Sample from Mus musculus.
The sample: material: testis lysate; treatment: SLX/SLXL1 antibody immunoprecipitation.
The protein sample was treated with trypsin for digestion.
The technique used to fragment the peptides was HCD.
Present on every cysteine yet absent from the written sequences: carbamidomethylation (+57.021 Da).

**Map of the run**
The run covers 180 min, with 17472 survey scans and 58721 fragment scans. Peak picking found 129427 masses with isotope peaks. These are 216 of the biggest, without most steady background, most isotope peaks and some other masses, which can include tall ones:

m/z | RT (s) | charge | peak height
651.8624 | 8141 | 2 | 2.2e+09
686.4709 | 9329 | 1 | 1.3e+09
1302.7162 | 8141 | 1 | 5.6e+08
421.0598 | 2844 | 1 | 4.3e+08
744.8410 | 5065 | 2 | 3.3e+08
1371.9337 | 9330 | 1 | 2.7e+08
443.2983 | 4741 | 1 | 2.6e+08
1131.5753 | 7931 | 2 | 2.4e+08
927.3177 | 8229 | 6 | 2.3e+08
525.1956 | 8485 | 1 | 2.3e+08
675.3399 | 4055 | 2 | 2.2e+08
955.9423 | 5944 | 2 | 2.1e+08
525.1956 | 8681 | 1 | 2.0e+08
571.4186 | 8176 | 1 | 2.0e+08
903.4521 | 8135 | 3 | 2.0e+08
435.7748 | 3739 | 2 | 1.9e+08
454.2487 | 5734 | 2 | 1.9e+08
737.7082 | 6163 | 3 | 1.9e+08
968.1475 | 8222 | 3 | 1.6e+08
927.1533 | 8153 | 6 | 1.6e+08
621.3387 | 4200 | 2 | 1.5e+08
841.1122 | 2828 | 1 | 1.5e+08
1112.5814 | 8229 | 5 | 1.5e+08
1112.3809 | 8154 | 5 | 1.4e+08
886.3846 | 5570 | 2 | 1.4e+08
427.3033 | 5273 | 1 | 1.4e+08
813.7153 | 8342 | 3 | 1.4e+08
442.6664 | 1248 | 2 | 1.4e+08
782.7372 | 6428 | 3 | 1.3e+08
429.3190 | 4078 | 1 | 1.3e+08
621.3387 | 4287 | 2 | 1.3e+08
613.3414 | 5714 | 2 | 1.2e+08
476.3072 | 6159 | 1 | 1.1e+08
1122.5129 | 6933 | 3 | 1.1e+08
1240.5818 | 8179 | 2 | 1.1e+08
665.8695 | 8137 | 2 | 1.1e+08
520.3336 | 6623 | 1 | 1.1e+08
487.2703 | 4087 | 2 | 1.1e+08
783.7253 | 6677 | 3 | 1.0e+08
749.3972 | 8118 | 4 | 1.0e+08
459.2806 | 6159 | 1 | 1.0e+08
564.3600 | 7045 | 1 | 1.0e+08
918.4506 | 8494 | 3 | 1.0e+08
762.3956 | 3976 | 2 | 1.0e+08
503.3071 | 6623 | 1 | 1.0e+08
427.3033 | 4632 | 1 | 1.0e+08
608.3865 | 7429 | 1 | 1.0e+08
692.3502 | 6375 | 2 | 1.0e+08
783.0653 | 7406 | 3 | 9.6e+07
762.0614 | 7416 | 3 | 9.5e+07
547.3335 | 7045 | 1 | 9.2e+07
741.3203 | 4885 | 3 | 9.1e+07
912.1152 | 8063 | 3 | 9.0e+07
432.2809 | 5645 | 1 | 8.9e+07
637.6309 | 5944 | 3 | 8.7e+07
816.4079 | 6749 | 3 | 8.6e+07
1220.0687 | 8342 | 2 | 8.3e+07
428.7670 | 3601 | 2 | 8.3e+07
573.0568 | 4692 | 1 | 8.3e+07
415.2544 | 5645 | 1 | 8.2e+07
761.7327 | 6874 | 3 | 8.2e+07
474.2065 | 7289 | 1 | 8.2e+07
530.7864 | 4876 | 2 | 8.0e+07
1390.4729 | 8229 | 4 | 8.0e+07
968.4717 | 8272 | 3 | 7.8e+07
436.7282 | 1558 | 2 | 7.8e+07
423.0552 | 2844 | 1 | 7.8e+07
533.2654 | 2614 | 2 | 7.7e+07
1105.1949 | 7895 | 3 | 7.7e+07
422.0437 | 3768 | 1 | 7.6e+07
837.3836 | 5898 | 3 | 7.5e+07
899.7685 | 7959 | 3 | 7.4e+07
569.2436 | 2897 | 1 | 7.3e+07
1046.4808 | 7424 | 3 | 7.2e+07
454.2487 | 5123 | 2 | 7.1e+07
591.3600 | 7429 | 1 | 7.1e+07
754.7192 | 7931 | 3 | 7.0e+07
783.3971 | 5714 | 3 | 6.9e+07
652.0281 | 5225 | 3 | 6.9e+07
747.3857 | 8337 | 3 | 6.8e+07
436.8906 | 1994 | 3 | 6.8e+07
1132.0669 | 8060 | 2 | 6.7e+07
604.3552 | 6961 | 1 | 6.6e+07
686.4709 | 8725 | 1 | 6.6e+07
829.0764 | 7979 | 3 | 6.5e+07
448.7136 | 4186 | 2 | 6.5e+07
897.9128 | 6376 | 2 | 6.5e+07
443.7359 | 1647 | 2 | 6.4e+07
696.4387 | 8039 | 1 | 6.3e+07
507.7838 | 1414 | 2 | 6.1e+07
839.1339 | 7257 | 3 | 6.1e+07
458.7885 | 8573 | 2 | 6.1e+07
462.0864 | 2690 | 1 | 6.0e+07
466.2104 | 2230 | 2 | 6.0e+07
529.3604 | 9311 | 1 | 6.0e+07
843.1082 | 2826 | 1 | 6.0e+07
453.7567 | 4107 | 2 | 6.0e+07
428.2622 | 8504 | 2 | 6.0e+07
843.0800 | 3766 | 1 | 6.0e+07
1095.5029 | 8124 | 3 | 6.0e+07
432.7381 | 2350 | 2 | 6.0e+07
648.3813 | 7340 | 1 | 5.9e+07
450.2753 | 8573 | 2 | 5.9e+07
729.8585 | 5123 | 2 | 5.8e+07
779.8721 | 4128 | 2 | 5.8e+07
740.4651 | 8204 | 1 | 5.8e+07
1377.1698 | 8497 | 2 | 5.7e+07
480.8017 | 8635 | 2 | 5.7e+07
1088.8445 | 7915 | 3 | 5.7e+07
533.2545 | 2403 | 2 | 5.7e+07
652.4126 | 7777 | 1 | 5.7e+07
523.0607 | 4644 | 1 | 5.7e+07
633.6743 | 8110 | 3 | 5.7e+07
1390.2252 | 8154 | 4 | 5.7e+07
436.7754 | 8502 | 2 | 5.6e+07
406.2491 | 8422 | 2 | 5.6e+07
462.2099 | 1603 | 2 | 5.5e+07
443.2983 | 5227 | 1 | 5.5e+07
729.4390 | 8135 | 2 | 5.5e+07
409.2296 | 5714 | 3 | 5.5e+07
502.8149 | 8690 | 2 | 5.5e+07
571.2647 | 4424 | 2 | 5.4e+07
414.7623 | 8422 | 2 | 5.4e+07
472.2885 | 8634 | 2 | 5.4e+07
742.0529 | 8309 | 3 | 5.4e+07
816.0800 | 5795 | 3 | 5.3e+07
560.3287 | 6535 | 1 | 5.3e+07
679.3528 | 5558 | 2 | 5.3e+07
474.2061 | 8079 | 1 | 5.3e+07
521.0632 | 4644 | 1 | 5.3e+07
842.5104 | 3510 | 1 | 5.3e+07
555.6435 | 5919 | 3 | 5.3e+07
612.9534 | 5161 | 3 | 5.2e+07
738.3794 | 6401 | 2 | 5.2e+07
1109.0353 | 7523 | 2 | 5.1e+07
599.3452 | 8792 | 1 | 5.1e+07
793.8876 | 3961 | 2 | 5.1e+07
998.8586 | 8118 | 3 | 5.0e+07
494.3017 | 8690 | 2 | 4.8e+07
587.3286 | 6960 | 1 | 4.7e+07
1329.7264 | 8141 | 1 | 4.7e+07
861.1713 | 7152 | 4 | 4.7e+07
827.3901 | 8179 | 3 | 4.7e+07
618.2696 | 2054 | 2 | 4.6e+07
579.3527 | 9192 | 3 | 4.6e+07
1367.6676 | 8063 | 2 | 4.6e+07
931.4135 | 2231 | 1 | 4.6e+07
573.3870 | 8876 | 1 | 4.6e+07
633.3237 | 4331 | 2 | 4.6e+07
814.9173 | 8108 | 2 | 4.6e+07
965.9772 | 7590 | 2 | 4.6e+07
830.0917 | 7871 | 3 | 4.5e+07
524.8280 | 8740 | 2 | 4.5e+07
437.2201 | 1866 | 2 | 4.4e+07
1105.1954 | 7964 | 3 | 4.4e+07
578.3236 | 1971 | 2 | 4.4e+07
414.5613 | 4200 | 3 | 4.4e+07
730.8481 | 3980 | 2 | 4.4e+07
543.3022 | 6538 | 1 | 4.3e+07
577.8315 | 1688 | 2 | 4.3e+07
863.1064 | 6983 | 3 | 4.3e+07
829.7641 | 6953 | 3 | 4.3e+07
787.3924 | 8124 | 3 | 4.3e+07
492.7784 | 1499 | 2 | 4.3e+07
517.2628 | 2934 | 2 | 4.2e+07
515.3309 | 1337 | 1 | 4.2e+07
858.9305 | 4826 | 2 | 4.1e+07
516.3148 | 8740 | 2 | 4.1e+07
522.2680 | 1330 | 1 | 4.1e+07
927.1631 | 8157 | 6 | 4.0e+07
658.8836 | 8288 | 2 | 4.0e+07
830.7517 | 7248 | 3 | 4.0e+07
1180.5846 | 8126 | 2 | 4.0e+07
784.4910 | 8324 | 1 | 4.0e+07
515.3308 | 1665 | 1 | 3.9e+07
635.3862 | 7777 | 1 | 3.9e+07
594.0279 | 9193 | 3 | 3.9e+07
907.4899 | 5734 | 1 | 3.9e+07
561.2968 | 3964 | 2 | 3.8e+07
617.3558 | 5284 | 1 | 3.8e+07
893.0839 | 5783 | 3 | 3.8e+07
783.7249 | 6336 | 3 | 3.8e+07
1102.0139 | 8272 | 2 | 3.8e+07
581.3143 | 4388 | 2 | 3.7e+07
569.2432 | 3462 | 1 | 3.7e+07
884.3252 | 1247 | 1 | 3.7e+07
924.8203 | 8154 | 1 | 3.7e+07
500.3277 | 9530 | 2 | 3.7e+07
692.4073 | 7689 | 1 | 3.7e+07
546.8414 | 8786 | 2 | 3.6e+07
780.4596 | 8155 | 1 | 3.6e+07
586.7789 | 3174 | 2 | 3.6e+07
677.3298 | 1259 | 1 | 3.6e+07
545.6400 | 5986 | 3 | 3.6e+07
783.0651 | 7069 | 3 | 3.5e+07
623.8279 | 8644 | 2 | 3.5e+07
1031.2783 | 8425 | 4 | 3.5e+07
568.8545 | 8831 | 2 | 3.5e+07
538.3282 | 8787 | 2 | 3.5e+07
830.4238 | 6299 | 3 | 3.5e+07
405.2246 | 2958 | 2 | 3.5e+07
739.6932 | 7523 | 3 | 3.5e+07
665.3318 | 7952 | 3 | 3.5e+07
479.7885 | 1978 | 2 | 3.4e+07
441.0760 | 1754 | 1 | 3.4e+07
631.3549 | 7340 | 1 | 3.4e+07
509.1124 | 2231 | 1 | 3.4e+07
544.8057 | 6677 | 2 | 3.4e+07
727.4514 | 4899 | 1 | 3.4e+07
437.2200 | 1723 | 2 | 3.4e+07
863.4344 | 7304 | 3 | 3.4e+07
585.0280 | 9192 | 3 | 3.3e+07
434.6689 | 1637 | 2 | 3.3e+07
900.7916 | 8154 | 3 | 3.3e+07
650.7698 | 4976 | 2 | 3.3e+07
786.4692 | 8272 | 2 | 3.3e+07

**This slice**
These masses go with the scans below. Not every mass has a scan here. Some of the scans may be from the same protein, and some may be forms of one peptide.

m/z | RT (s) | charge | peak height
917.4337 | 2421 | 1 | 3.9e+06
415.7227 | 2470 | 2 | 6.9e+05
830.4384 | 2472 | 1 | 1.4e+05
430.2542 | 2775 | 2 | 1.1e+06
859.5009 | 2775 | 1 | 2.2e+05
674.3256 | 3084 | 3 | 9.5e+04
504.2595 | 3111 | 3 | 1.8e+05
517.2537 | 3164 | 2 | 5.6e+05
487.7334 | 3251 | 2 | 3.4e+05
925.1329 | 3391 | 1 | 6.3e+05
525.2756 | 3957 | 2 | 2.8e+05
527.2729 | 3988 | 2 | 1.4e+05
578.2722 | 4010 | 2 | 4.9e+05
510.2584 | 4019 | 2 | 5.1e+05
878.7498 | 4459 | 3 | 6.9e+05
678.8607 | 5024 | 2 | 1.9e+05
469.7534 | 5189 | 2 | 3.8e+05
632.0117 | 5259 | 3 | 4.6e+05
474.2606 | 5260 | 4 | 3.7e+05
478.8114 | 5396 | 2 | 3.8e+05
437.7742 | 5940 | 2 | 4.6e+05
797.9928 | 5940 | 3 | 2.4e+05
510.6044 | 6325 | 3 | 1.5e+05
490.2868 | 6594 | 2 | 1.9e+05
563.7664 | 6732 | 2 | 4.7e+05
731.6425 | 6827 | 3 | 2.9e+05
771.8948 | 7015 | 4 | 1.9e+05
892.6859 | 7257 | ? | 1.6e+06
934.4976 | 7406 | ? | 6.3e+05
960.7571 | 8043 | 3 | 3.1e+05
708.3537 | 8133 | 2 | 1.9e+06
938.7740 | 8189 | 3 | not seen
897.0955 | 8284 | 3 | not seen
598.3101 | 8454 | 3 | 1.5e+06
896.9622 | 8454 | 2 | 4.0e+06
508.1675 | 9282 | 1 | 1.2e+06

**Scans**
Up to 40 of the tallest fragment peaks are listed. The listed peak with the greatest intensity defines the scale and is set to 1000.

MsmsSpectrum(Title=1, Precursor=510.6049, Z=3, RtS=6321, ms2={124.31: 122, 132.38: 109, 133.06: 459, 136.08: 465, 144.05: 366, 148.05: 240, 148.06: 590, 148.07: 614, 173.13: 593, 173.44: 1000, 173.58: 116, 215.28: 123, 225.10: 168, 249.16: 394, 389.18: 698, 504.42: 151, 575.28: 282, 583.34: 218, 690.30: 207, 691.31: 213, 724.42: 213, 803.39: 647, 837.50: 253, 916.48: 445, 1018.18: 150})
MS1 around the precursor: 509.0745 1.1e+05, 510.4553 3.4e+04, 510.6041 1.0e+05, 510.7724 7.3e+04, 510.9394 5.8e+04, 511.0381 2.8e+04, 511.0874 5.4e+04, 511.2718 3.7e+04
Sequences that fit:
* LYLSHLLDEAAER | 90%
Source protein: CEP295 N-terminal-like protein (Cep295nl, Q497N6)
Peak labels: y5 (575.28), y6 (690.30), y7 (803.39), y8 (916.48), a2 (249.16), immonium Y (136.08)

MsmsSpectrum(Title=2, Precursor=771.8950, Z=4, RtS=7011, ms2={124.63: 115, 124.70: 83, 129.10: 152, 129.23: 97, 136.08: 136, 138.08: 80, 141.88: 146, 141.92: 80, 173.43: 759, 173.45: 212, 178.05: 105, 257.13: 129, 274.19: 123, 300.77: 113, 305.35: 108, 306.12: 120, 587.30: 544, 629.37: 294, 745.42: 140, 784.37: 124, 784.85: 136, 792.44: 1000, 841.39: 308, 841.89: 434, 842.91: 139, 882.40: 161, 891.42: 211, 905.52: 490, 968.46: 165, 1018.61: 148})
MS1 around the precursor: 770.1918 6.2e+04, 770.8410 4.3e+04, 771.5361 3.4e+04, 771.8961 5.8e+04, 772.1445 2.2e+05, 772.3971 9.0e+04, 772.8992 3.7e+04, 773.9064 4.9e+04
Sequences that fit:
* KEVFTPWHNPSEDNVATNLIYQQVVR | 90%
Source protein: Unconventional myosin-VIIa (Myo7a, P97479)
Peak labels: y2 (274.19), y5 (629.37), y6 (792.44), y7 (905.52), y8 (1018.61), b13 2+ (784.37), b14 2+ (841.39), b15-NH3 2+ (882.40), b17-NH3 2+ (968.46), int. QQ (257.13), immonium Y (136.08), b14 2+ isotope (841.89)

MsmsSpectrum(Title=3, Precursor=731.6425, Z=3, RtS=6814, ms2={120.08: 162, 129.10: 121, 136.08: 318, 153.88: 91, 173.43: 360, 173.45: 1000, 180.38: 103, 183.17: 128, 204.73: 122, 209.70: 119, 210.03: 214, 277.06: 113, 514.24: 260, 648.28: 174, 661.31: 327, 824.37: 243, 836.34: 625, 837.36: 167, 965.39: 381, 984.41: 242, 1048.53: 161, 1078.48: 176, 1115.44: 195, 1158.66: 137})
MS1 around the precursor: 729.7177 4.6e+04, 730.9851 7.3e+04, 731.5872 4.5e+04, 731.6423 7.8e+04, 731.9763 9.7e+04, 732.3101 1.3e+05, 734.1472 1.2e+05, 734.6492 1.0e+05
Sequences that fit:
* NYHVFYCMLEGMNEEEK | 99%
Source protein: Unconventional myosin-VIIa (Myo7a, P97479)
Peak labels: y5 (648.28), y7 (836.34), y8 (965.39), y9 (1078.48), b4 (514.24), b5 (661.31), b6 (824.37), b7 (984.41), b8 (1115.44), y1-H2O (129.10), immonium F (120.08), immonium Y (136.08)

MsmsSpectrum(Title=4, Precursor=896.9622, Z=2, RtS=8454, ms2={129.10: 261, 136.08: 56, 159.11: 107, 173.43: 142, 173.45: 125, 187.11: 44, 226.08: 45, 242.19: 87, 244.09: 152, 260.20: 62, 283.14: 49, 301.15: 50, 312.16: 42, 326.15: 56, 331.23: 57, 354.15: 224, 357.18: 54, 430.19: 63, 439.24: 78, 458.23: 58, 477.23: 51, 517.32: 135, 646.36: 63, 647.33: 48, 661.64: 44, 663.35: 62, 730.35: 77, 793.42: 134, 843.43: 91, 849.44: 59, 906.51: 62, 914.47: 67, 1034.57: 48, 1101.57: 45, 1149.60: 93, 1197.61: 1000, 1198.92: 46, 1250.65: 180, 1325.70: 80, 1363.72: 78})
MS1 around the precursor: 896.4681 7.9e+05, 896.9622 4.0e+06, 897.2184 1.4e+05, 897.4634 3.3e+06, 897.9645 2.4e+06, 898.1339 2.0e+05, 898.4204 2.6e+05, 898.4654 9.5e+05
Sequences that fit:
* SVNELTDQIFEWALK | 99%
Source protein: Unconventional myosin-VIIa (Myo7a, P97479)
Peak labels: y2 (260.20), y3 (331.23), y4 (517.32), y5 (646.36), y6 (793.42), y7 (906.51), y8 (1034.57), y9 (1149.60), y10 (1250.65), y11 (1363.72), b2 (187.11), b3 (301.15), b4 (430.19), y1-H2O (129.10), y2-H2O (242.19), b3-H2O (283.14), a2 (159.11), int. NEL (357.18), int. NELT (458.23)

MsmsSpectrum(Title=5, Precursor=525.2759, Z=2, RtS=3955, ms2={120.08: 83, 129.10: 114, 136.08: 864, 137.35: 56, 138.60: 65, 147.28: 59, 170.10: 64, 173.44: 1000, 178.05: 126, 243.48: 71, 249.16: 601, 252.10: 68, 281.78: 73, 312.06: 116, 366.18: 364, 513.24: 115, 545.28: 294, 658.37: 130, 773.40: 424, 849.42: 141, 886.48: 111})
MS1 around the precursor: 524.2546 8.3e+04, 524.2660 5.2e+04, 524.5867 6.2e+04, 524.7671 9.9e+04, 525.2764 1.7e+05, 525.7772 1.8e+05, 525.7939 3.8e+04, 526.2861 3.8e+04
Sequences that fit:
* YIDIHFNK | 99%
Source protein: Unconventional myosin-VIIa (Myo7a, P97479)
Peak labels: y4 (545.28), y5 (658.37), y6 (773.40), y7 (886.48), y1-H2O (129.10), a2 (249.16), int. DIH (366.18), int. DIHF (513.24), immonium F (120.08), immonium Y (136.08)

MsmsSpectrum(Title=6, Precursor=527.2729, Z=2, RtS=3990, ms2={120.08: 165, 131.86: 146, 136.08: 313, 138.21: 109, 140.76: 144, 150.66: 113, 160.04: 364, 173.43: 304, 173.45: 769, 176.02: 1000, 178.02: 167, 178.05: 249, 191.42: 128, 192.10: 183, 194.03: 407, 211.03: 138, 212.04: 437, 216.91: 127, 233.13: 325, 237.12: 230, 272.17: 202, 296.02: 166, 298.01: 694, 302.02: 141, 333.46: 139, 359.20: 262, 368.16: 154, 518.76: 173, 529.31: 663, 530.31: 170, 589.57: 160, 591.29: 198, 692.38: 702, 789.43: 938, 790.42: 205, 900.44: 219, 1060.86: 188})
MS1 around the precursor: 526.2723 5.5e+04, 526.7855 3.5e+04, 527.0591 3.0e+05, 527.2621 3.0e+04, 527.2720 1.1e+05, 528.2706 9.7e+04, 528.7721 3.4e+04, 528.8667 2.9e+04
Sequences that fit:
* YTPYGIPSR | 99%
Source protein: Tip-associated protein (Nxf3, Q4ZGD9)
Peak labels: y3 (359.20), y5 (529.31), y6 (692.38), y7 (789.43), a2 (237.12), parent-NH3 2+ (518.76), immonium Y (136.08)

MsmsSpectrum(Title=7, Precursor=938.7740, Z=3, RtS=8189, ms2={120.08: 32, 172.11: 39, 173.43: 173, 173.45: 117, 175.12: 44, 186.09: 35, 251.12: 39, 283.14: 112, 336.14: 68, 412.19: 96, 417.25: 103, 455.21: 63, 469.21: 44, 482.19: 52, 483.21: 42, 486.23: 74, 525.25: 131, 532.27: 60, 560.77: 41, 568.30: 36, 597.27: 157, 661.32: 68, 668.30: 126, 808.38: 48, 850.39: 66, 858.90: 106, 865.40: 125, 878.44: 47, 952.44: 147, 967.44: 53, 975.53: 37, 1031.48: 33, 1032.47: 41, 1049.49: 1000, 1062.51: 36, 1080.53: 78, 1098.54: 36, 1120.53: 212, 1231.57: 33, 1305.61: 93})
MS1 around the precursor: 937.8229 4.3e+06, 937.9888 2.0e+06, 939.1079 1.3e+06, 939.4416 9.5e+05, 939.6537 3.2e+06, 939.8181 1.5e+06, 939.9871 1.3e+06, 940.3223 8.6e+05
Sequences that fit:
* MFGFLGTSGSLPGQEGQAPSGFEDLER | 99%
Source protein: Unconventional myosin-VIIa (Myo7a, P97479)
Peak labels: y1 (175.12), y3 (417.25), y4 (532.27), y5 (661.32), y6 (808.38), y7 (865.40), y8 (952.44), y9 (1049.49), y9 2+ (525.25), y10 (1120.53), y10 2+ (560.77), y12 (1305.61), y16 2+ (858.90), b3 (336.14), b4 (483.21), b11 (1098.54), y9-H2O (1031.48), y9-NH3 (1032.47), y11-NH3 (1231.57), b10-H2O (967.44), b11-H2O (1080.53), a2 (251.12), a4 (455.21), int. GQ (186.09), int. PGQ (283.14), int. PGQE (412.19), int. PGQEG (469.21), int. PGQEGQ (597.27), immonium F (120.08)

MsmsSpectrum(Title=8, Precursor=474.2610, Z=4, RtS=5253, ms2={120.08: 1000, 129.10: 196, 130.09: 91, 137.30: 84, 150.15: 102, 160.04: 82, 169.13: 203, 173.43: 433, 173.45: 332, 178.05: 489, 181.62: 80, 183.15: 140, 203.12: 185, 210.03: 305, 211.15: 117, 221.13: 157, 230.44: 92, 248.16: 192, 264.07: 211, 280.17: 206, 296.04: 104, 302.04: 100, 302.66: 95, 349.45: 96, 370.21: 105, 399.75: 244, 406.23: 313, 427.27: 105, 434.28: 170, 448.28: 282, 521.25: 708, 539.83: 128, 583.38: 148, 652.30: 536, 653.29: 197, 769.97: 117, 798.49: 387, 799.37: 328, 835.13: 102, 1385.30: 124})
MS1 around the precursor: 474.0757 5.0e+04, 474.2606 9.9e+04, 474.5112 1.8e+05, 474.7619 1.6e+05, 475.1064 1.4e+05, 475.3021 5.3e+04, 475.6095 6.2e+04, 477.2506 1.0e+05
Sequences that fit:
* SKKPIMLPVTFMDGTTK | 90%
Source protein: Unconventional myosin-VIIa (Myo7a, P97479)
Peak labels: y2 (248.16), y4 (406.23), y5 (521.25), y6 (652.30), y7 (799.37), b7 (798.49), b7 2+ (399.75), b8 2+ (448.28), y1-H2O (129.10), y1-NH3 (130.09), b10-NH3 2+ (539.83), int. PI-CO (183.15), int. PI (211.15), immonium F (120.08)

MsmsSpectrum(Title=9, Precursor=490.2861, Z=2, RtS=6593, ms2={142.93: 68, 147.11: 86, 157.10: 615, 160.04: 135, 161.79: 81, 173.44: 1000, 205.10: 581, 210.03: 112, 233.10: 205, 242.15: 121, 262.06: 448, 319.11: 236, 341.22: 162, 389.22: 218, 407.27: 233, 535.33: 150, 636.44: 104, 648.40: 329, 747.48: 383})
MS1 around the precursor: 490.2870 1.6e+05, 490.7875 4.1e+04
Sequences that fit:
* TMVLQFLK | 99%
Source protein: Tip-associated protein (Nxf3, Q4ZGD9)
Peak labels: y1 (147.11), y3 (407.27), y4 (535.33), y5 (648.40), y6 (747.48), b2 (233.10), a2 (205.10), int. VLQ (341.22), int. LQF (389.22)

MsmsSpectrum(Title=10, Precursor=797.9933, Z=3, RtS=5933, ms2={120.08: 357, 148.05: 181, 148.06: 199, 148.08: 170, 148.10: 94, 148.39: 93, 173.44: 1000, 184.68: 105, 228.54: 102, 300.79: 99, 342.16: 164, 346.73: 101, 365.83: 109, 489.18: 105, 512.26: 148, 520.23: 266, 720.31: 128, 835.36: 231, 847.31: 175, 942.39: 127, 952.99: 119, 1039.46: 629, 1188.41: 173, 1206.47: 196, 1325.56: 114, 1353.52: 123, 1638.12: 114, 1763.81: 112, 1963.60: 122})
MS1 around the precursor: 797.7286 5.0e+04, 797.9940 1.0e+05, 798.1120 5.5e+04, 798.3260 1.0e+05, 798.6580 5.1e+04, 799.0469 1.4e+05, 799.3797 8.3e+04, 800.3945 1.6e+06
Sequences that fit:
* RPSECGCEETFPGEEDGLHW | 90%
Source protein: Adipogenin (Adig, Q8R400)
Peak labels: y2 (342.16), y4 (512.26), y8 (942.39), y9 (1039.46), y9 2+ (520.23), b7 (847.31), b10 (1206.47), b11 (1353.52), immonium F (120.08)

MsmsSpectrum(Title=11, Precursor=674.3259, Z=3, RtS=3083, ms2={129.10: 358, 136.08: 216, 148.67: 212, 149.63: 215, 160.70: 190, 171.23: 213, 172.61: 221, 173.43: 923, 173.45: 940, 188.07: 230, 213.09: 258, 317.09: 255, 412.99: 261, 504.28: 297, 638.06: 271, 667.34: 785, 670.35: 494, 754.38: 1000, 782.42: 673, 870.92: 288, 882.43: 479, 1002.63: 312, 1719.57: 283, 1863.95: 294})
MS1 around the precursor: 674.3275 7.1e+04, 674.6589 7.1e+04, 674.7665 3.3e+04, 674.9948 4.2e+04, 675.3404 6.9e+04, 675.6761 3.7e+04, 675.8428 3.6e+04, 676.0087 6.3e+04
Sequences that fit:
* LKADQNPDEQQSYSEIR | 90%
Source protein: CEP295 N-terminal-like protein (Cep295nl, Q497N6)
Peak labels: y4 (504.28), y5 (667.34), b6 (670.35), b8 (882.43), immonium Y (136.08)

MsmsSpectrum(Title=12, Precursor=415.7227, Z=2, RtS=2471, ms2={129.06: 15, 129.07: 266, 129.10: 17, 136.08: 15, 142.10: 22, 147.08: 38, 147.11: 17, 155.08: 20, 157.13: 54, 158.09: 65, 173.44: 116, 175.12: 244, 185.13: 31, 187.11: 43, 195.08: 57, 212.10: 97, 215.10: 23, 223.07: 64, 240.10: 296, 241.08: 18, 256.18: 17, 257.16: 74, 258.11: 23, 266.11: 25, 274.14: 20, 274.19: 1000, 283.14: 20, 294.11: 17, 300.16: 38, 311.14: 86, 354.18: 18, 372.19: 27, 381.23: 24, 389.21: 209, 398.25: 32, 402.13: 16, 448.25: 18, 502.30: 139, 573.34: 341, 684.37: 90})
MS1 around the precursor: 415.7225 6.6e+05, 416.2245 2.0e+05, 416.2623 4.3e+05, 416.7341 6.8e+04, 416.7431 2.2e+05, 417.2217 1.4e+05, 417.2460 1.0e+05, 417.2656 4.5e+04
Sequences that fit:
* EQALDVR | 99%
Source protein: Unconventional myosin-VIIa (Myo7a, P97479)
Peak labels: y1 (175.12), y2 (274.19), y3 (389.21), y4 (502.30), y5 (573.34), b2 (258.11), y1-NH3 (158.09), y2-H2O (256.18), y2-NH3 (257.16), y3-NH3 (372.19), y6-NH3 (684.37), b2-H2O (240.10), b2-NH3 (241.08), b3-H2O (311.14), int. AL-CO (157.13), int. AL (185.13), int. DV-CO (187.11), int. DV (215.10), int. ALD (300.16)

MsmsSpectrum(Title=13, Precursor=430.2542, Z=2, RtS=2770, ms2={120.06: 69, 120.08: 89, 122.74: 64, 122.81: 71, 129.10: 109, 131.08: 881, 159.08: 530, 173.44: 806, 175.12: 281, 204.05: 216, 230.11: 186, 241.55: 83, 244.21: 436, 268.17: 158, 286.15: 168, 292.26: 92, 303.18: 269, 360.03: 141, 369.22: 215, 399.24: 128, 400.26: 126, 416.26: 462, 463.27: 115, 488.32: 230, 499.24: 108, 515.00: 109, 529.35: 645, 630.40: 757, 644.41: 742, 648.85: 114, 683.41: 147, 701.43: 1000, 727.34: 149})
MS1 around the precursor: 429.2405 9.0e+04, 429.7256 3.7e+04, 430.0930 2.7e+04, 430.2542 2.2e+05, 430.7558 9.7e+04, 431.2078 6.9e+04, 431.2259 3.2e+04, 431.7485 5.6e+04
Sequences that fit:
* SAATLIQR | 99%
Source protein: Unconventional myosin-VIIa (Myo7a, P97479)
Peak labels: y1 (175.12), y2 (303.18), y3 (416.26), y4 (529.35), y5 (630.40), y6 (701.43), b2 (159.08), b3 (230.11), y2-NH3 (286.15), y3-NH3 (399.24), y6-H2O (683.41), a2 (131.08)

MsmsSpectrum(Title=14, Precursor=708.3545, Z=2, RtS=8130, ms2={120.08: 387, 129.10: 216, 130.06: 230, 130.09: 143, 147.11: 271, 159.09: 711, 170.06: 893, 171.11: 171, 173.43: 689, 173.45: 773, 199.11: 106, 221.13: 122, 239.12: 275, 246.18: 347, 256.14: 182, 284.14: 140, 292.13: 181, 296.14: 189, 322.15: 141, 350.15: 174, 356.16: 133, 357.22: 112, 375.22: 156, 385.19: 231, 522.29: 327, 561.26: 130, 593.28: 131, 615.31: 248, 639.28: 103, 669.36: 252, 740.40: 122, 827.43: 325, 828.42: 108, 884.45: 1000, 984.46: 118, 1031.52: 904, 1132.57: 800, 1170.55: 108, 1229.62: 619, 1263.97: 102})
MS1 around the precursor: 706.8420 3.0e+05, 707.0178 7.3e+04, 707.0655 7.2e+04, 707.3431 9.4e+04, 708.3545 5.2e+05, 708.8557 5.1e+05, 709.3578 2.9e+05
Sequences that fit:
* WPTFGSAFFEVK | 99%
Source protein: Unconventional myosin-VIIa (Myo7a, P97479) (or a close relative)
Peak labels: y1 (147.11), y2 (246.18), y3 (375.22), y4 (522.29), y5 (669.36), y6 (740.40), y7 (827.43), y8 (884.45), y9 (1031.52), y10 (1132.57), y11 (1229.62), y11 2+ (615.31), b2 (284.14), b3 (385.19), y1-H2O (129.10), y1-NH3 (130.09), y3-H2O (357.22), a2 (256.14), int. PT-CO (171.11), int. PT (199.11), int. FGS (292.13), immonium F (120.08), immonium W (159.09)

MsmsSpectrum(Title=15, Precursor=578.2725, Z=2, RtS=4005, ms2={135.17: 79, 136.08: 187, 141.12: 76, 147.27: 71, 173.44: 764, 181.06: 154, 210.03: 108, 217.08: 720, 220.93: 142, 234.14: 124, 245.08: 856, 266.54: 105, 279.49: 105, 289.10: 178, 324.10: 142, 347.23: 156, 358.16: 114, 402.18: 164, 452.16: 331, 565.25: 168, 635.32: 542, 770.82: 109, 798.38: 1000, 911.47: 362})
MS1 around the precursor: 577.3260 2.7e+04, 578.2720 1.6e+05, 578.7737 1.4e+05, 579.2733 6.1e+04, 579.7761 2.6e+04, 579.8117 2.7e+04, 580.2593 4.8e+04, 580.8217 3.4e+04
Sequences that fit:
* DEIYCQISK | 99%
Source protein: Unconventional myosin-VIIa (Myo7a, P97479)
Peak labels: y2 (234.14), y3 (347.23), y5 (635.32), y6 (798.38), y7 (911.47), b2 (245.08), b3 (358.16), a2 (217.08), int. CQ (289.10), int. YC (324.10), int. YCQ (452.16), immonium Y (136.08)

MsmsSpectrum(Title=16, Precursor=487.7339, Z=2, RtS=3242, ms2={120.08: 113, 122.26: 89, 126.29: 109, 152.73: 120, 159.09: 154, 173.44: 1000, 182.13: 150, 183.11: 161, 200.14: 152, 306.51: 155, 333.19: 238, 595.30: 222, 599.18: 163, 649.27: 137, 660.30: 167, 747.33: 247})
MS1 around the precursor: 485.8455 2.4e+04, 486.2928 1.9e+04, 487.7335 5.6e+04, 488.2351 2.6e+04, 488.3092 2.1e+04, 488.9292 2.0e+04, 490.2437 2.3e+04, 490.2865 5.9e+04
Sequences that fit:
* QVSPDDWK | 90%
Source protein: Unconventional myosin-VIIa (Myo7a, P97479)
Peak labels: y2 (333.19), y5 (660.30), y6 (747.33), a2 (200.14), immonium W (159.09)

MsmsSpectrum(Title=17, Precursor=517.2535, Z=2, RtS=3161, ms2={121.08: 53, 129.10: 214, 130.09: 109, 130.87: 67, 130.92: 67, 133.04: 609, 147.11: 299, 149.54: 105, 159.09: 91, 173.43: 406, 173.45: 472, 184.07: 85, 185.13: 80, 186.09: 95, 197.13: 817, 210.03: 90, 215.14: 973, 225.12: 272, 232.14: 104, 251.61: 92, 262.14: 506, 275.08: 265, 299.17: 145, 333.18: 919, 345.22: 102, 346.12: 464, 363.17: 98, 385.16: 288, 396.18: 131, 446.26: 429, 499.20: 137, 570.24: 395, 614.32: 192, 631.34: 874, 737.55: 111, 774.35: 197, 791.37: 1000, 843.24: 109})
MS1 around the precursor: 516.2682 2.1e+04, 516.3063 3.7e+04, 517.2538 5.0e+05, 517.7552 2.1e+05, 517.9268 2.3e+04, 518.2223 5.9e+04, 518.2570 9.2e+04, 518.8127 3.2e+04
Sequences that fit:
* ELCNALADK | 99%
Source protein: Unconventional myosin-VIIa (Myo7a, P97479)
Peak labels: y1 (147.11), y2 (262.14), y3 (333.18), y4 (446.26), y6 (631.34), y7 (791.37), y7 2+ (396.18), y1-H2O (129.10), y1-NH3 (130.09), y6-NH3 (614.32), y7-NH3 (774.35), b2-H2O (225.12), b3-H2O (385.16), b4-H2O (499.20), b5-H2O (570.24), a2 (215.14), int. AL (185.13), int. NA (186.09), int. CN (275.08), int. NAL (299.17), int. CNA (346.12), immonium C(cam) (133.04)

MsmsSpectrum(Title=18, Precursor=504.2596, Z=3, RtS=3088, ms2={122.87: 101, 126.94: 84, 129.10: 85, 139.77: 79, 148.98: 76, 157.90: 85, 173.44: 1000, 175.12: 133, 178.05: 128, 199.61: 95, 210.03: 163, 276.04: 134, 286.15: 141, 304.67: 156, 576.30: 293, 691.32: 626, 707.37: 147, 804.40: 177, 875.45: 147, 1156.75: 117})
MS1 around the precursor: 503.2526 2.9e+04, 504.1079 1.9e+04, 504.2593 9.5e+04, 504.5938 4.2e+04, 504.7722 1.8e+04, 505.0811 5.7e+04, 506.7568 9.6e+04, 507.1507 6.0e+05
Sequences that fit:
* KHCPLAIDCLQR | 90%
Source protein: Unconventional myosin-VIIa (Myo7a, P97479)
Peak labels: y1 (175.12), y4 (576.30), y5 (691.32), y6 (804.40), y7 (875.45), b6 (707.37), y2-NH3 (286.15)

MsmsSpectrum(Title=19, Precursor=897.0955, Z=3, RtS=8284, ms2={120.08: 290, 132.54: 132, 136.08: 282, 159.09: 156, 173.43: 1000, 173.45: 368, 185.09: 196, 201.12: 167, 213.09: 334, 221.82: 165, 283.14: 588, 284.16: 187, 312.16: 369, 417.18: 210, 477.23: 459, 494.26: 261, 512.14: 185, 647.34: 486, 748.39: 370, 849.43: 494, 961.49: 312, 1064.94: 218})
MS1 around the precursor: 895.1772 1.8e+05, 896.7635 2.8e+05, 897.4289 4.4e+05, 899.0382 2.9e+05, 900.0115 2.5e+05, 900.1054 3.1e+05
Sequences that fit: no reliable match

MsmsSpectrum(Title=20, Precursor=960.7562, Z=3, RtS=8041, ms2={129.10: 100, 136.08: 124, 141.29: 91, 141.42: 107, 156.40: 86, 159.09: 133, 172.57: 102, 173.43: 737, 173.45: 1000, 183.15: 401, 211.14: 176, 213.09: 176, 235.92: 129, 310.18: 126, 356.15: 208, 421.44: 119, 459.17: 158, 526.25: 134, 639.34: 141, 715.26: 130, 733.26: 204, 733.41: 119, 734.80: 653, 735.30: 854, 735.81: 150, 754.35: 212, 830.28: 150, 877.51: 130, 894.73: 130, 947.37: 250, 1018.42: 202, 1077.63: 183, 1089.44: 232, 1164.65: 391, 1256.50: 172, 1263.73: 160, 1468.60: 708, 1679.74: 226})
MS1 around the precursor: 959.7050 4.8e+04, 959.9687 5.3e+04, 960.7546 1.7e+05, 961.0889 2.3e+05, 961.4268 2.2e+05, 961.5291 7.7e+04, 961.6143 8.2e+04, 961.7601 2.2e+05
Sequences that fit:
* EMVEEDVDAALPLPDEDEEDLSEYK | 90%
Source protein: Unconventional myosin-VIIa (Myo7a, P97479)
Peak labels: y2 (310.18), y4 (526.25), y5 (639.34), y6 (754.35), y10 (1256.50), y12 (1468.60), y12 2+ (734.80), b6 (733.26), b8 (947.37), b9 (1018.42), b10 (1089.44), y1-H2O (129.10), b6-H2O (715.26), immonium Y (136.08), y12 2+ isotope (735.30)

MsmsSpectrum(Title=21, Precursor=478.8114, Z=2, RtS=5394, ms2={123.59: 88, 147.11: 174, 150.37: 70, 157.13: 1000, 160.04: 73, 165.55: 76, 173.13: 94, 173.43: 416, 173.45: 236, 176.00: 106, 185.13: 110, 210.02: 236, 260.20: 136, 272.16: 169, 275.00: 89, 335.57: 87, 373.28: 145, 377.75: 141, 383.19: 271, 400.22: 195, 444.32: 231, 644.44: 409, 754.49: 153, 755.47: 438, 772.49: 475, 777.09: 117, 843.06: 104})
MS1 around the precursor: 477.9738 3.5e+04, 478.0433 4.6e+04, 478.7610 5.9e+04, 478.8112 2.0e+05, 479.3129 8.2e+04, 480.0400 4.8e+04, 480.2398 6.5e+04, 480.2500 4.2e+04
Sequences that fit:
* AIQSLALLK | 99%
Source protein: Tip-associated protein (Nxf3, Q4ZGD9)
Peak labels: y1 (147.11), y2 (260.20), y3 (373.28), y4 (444.32), y6 (644.44), y7 (772.49), b2 (185.13), b4 (400.22), y7-NH3 (755.47), y7-H2O 2+ (377.75), b4-NH3 (383.19), a2 (157.13), int. SLA (272.16)

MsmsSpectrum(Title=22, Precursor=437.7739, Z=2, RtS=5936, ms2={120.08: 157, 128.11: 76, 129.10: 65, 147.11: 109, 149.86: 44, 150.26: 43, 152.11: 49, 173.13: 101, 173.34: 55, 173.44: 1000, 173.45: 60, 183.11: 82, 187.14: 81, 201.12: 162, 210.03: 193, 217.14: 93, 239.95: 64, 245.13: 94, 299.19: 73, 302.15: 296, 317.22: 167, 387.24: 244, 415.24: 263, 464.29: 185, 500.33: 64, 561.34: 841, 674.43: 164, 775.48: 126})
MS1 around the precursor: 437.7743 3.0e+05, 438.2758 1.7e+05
Sequences that fit:
* VTIPFGIK | 99%
Source protein: Tip-associated protein (Nxf3, Q4ZGD9)
Peak labels: y1 (147.11), y3 (317.22), y4 (464.29), y5 (561.34), y6 (674.43), y7 (775.48), b2 (201.12), y1-H2O (129.10), b2-H2O (183.11), a2 (173.13), int. PF-CO (217.14), int. PF (245.13), int. PFG (302.15), int. IPFG (415.24), immonium F (120.08)

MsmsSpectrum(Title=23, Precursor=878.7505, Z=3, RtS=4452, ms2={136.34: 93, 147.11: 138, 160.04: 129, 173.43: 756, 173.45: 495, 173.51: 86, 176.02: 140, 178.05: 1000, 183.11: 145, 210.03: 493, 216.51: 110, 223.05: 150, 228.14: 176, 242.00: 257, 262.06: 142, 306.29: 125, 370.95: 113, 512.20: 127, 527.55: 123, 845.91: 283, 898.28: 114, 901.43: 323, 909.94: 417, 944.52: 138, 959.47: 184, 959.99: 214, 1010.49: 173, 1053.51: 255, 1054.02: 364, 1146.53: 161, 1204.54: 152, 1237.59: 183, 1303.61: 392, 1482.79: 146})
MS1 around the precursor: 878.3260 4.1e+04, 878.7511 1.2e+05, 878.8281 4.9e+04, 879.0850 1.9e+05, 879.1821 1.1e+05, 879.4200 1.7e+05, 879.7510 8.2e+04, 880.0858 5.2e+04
Sequences that fit:
* LNDGESTVQGNSMLEDRPTSNLEK | 90%
Source protein: Unconventional myosin-VIIa (Myo7a, P97479)
Peak labels: y1 (147.11), y8 (944.52), y15 2+ (845.91), y16 2+ (909.94), y17 2+ (959.47), y19 2+ (1053.51), y21 2+ (1146.53), b2 (228.14), y16-NH3 2+ (901.43), b5-NH3 (512.20), y19 2+ isotope (1054.02)

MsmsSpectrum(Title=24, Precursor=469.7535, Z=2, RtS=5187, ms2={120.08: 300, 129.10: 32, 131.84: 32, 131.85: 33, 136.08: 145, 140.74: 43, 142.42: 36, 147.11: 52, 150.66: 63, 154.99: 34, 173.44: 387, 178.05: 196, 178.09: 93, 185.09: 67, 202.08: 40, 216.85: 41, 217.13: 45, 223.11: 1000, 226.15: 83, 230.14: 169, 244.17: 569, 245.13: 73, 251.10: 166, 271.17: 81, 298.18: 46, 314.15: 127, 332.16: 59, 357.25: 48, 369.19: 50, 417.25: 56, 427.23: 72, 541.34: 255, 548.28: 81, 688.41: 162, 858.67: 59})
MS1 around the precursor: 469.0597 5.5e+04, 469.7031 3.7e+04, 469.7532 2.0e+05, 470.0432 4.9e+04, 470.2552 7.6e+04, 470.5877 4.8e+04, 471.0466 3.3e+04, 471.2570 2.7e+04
Sequences that fit:
* SYFPSIPK | 99%
Source protein: Unconventional myosin-VIIa (Myo7a, P97479)
Peak labels: y1 (147.11), y2 (244.17), y3 (357.25), y5 (541.34), y5 2+ (271.17), y6 (688.41), b2 (251.10), y1-H2O (129.10), y2-H2O (226.15), a2 (223.11), int. PS (185.09), int. FP-CO (217.13), int. FP (245.13), int. PSI (298.18), int. FPS-H2O (314.15), int. FPS (332.16), immonium F (120.08), immonium Y (136.08)

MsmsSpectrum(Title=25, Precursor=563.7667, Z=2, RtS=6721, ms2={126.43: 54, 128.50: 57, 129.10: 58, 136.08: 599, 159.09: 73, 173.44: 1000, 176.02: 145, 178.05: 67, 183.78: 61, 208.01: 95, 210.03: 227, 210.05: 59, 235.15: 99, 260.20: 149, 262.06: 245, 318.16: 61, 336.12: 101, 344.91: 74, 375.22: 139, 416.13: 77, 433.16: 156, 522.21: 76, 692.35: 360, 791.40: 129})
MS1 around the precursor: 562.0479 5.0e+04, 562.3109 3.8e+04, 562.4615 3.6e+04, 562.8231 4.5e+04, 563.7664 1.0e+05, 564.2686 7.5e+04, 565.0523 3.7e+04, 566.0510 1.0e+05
Sequences that fit:
* GDYVWMDLK | 99%
Source protein: Unconventional myosin-VIIa (Myo7a, P97479)
Peak labels: y2 (260.20), y3 (375.22), y5 (692.35), y6 (791.40), b3 (336.12), y1-H2O (129.10), int. WMD (433.16), immonium Y (136.08), immonium W (159.09)

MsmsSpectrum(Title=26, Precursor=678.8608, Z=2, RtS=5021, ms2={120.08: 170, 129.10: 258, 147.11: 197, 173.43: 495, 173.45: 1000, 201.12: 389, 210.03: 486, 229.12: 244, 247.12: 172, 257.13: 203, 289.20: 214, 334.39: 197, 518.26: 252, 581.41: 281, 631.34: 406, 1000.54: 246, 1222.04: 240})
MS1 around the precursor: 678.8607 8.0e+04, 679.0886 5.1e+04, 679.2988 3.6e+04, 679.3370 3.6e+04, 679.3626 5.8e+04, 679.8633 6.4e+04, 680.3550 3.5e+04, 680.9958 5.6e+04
Sequences that fit:
* DLQQQILEQNK | 99%
Source protein: CEP295 N-terminal-like protein (Cep295nl, Q497N6)
Peak labels: y1 (147.11), y4 (518.26), y5 (631.34), y8 (1000.54), b2 (229.12), y1-H2O (129.10), a2 (201.12)

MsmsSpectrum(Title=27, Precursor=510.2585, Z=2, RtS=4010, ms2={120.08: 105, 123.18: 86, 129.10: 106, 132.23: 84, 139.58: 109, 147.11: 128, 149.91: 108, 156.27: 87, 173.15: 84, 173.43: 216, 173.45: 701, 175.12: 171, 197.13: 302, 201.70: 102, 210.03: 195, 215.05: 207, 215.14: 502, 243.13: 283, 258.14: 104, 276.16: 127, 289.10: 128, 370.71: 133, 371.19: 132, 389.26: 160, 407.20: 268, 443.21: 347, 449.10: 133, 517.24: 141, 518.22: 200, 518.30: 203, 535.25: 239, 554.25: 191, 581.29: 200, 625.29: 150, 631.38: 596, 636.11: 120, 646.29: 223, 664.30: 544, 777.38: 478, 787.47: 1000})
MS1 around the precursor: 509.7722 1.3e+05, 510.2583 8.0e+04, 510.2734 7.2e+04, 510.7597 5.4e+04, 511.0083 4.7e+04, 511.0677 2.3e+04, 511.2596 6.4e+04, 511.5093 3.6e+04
Sequences that fit:
* ELLEQMEK | 99%
Source protein: Unconventional myosin-VIIa (Myo7a, P97479)
Peak labels: y1 (147.11), y2 (276.16), y3 (407.20), y4 (535.25), y5 (664.30), y6 (777.38), b2 (243.13), y1-H2O (129.10), y2-H2O (258.14), y4-H2O (517.24), y4-NH3 (518.22), y5-H2O (646.29), a2 (215.14), int. LEQ (371.19)

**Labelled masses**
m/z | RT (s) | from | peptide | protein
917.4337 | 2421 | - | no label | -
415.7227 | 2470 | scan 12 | EQALDVR | Myo7a
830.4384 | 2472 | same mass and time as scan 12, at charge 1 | EQALDVR | Myo7a
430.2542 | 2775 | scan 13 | SAATLIQR | Myo7a
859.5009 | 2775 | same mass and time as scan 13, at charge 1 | SAATLIQR | Myo7a
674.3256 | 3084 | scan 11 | LKADQNPDEQQSYSEIR | Cep295nl
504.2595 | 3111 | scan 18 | KHCPLAIDCLQR | Myo7a
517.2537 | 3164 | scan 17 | ELCNALADK | Myo7a
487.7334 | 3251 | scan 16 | QVSPDDWK | Myo7a
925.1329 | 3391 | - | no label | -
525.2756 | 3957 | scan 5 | YIDIHFNK | Myo7a
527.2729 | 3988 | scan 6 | YTPYGIPSR | Nxf3
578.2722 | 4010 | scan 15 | DEIYCQISK | Myo7a
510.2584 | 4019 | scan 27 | ELLEQMEK | Myo7a
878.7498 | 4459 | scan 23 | LNDGESTVQGNSMLEDRPTSNLEK | Myo7a
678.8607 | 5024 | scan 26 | DLQQQILEQNK | Cep295nl
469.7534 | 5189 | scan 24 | SYFPSIPK | Myo7a
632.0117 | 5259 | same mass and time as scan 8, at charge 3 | SKKPIMLPVTFMDGTTK | Myo7a
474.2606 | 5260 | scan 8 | SKKPIMLPVTFMDGTTK | Myo7a
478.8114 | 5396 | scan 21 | AIQSLALLK | Nxf3
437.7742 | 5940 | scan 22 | VTIPFGIK | Nxf3
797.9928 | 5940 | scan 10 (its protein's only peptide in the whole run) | RPSECGCEETFPGEEDGLHW | Adig (rests on one peptide)
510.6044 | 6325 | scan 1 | LYLSHLLDEAAER | Cep295nl
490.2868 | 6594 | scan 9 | TMVLQFLK | Nxf3
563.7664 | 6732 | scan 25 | GDYVWMDLK | Myo7a
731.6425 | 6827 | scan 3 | NYHVFYCMLEGMNEEEK | Myo7a
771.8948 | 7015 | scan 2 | KEVFTPWHNPSEDNVATNLIYQQVVR | Myo7a
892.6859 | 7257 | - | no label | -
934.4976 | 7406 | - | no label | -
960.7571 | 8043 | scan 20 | EMVEEDVDAALPLPDEDEEDLSEYK | Myo7a
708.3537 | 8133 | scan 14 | WPTFGSAFFEVK | Myo7a (or a close relative)
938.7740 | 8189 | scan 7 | MFGFLGTSGSLPGQEGQAPSGFEDLER | Myo7a
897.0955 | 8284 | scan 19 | no label | -
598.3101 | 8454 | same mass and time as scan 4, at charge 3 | SVNELTDQIFEWALK | Myo7a
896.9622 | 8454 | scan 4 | SVNELTDQIFEWALK | Myo7a
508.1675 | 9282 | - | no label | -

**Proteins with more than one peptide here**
- Scans 1, 11 and 26: 3 peptides of CEP295 N-terminal-like protein (Cep295nl, Q497N6). These scans cover residues 72-84, 286-302 and 503-513 of its 533 residues.
- Scans 2, 3, 4, 5, 7, 8, 12, 13, 14, 15, 16, 17, 18, 20, 23, 24, 25 and 27: 18 peptides of Unconventional myosin-VIIa (Myo7a, P97479). These scans cover residues 7-15, 216-223, 251-267, 389-395, 769-776, 924-931, 946-972, 976-1000, 1130-1153, 1169-1177, 1254-1270, 1282-1290, 1348-1373, 1791-1805, 1862-1873, 2051-2058, 2071-2078 and 2107-2118 of its 2215 residues. 1 of the peptides could also come from a close relative.
- Scans 6, 9, 21 and 22: 4 peptides of Tip-associated protein (Nxf3, Q4ZGD9). These scans cover residues 55-63, 105-112, 317-324 and 528-536 of its 553 residues.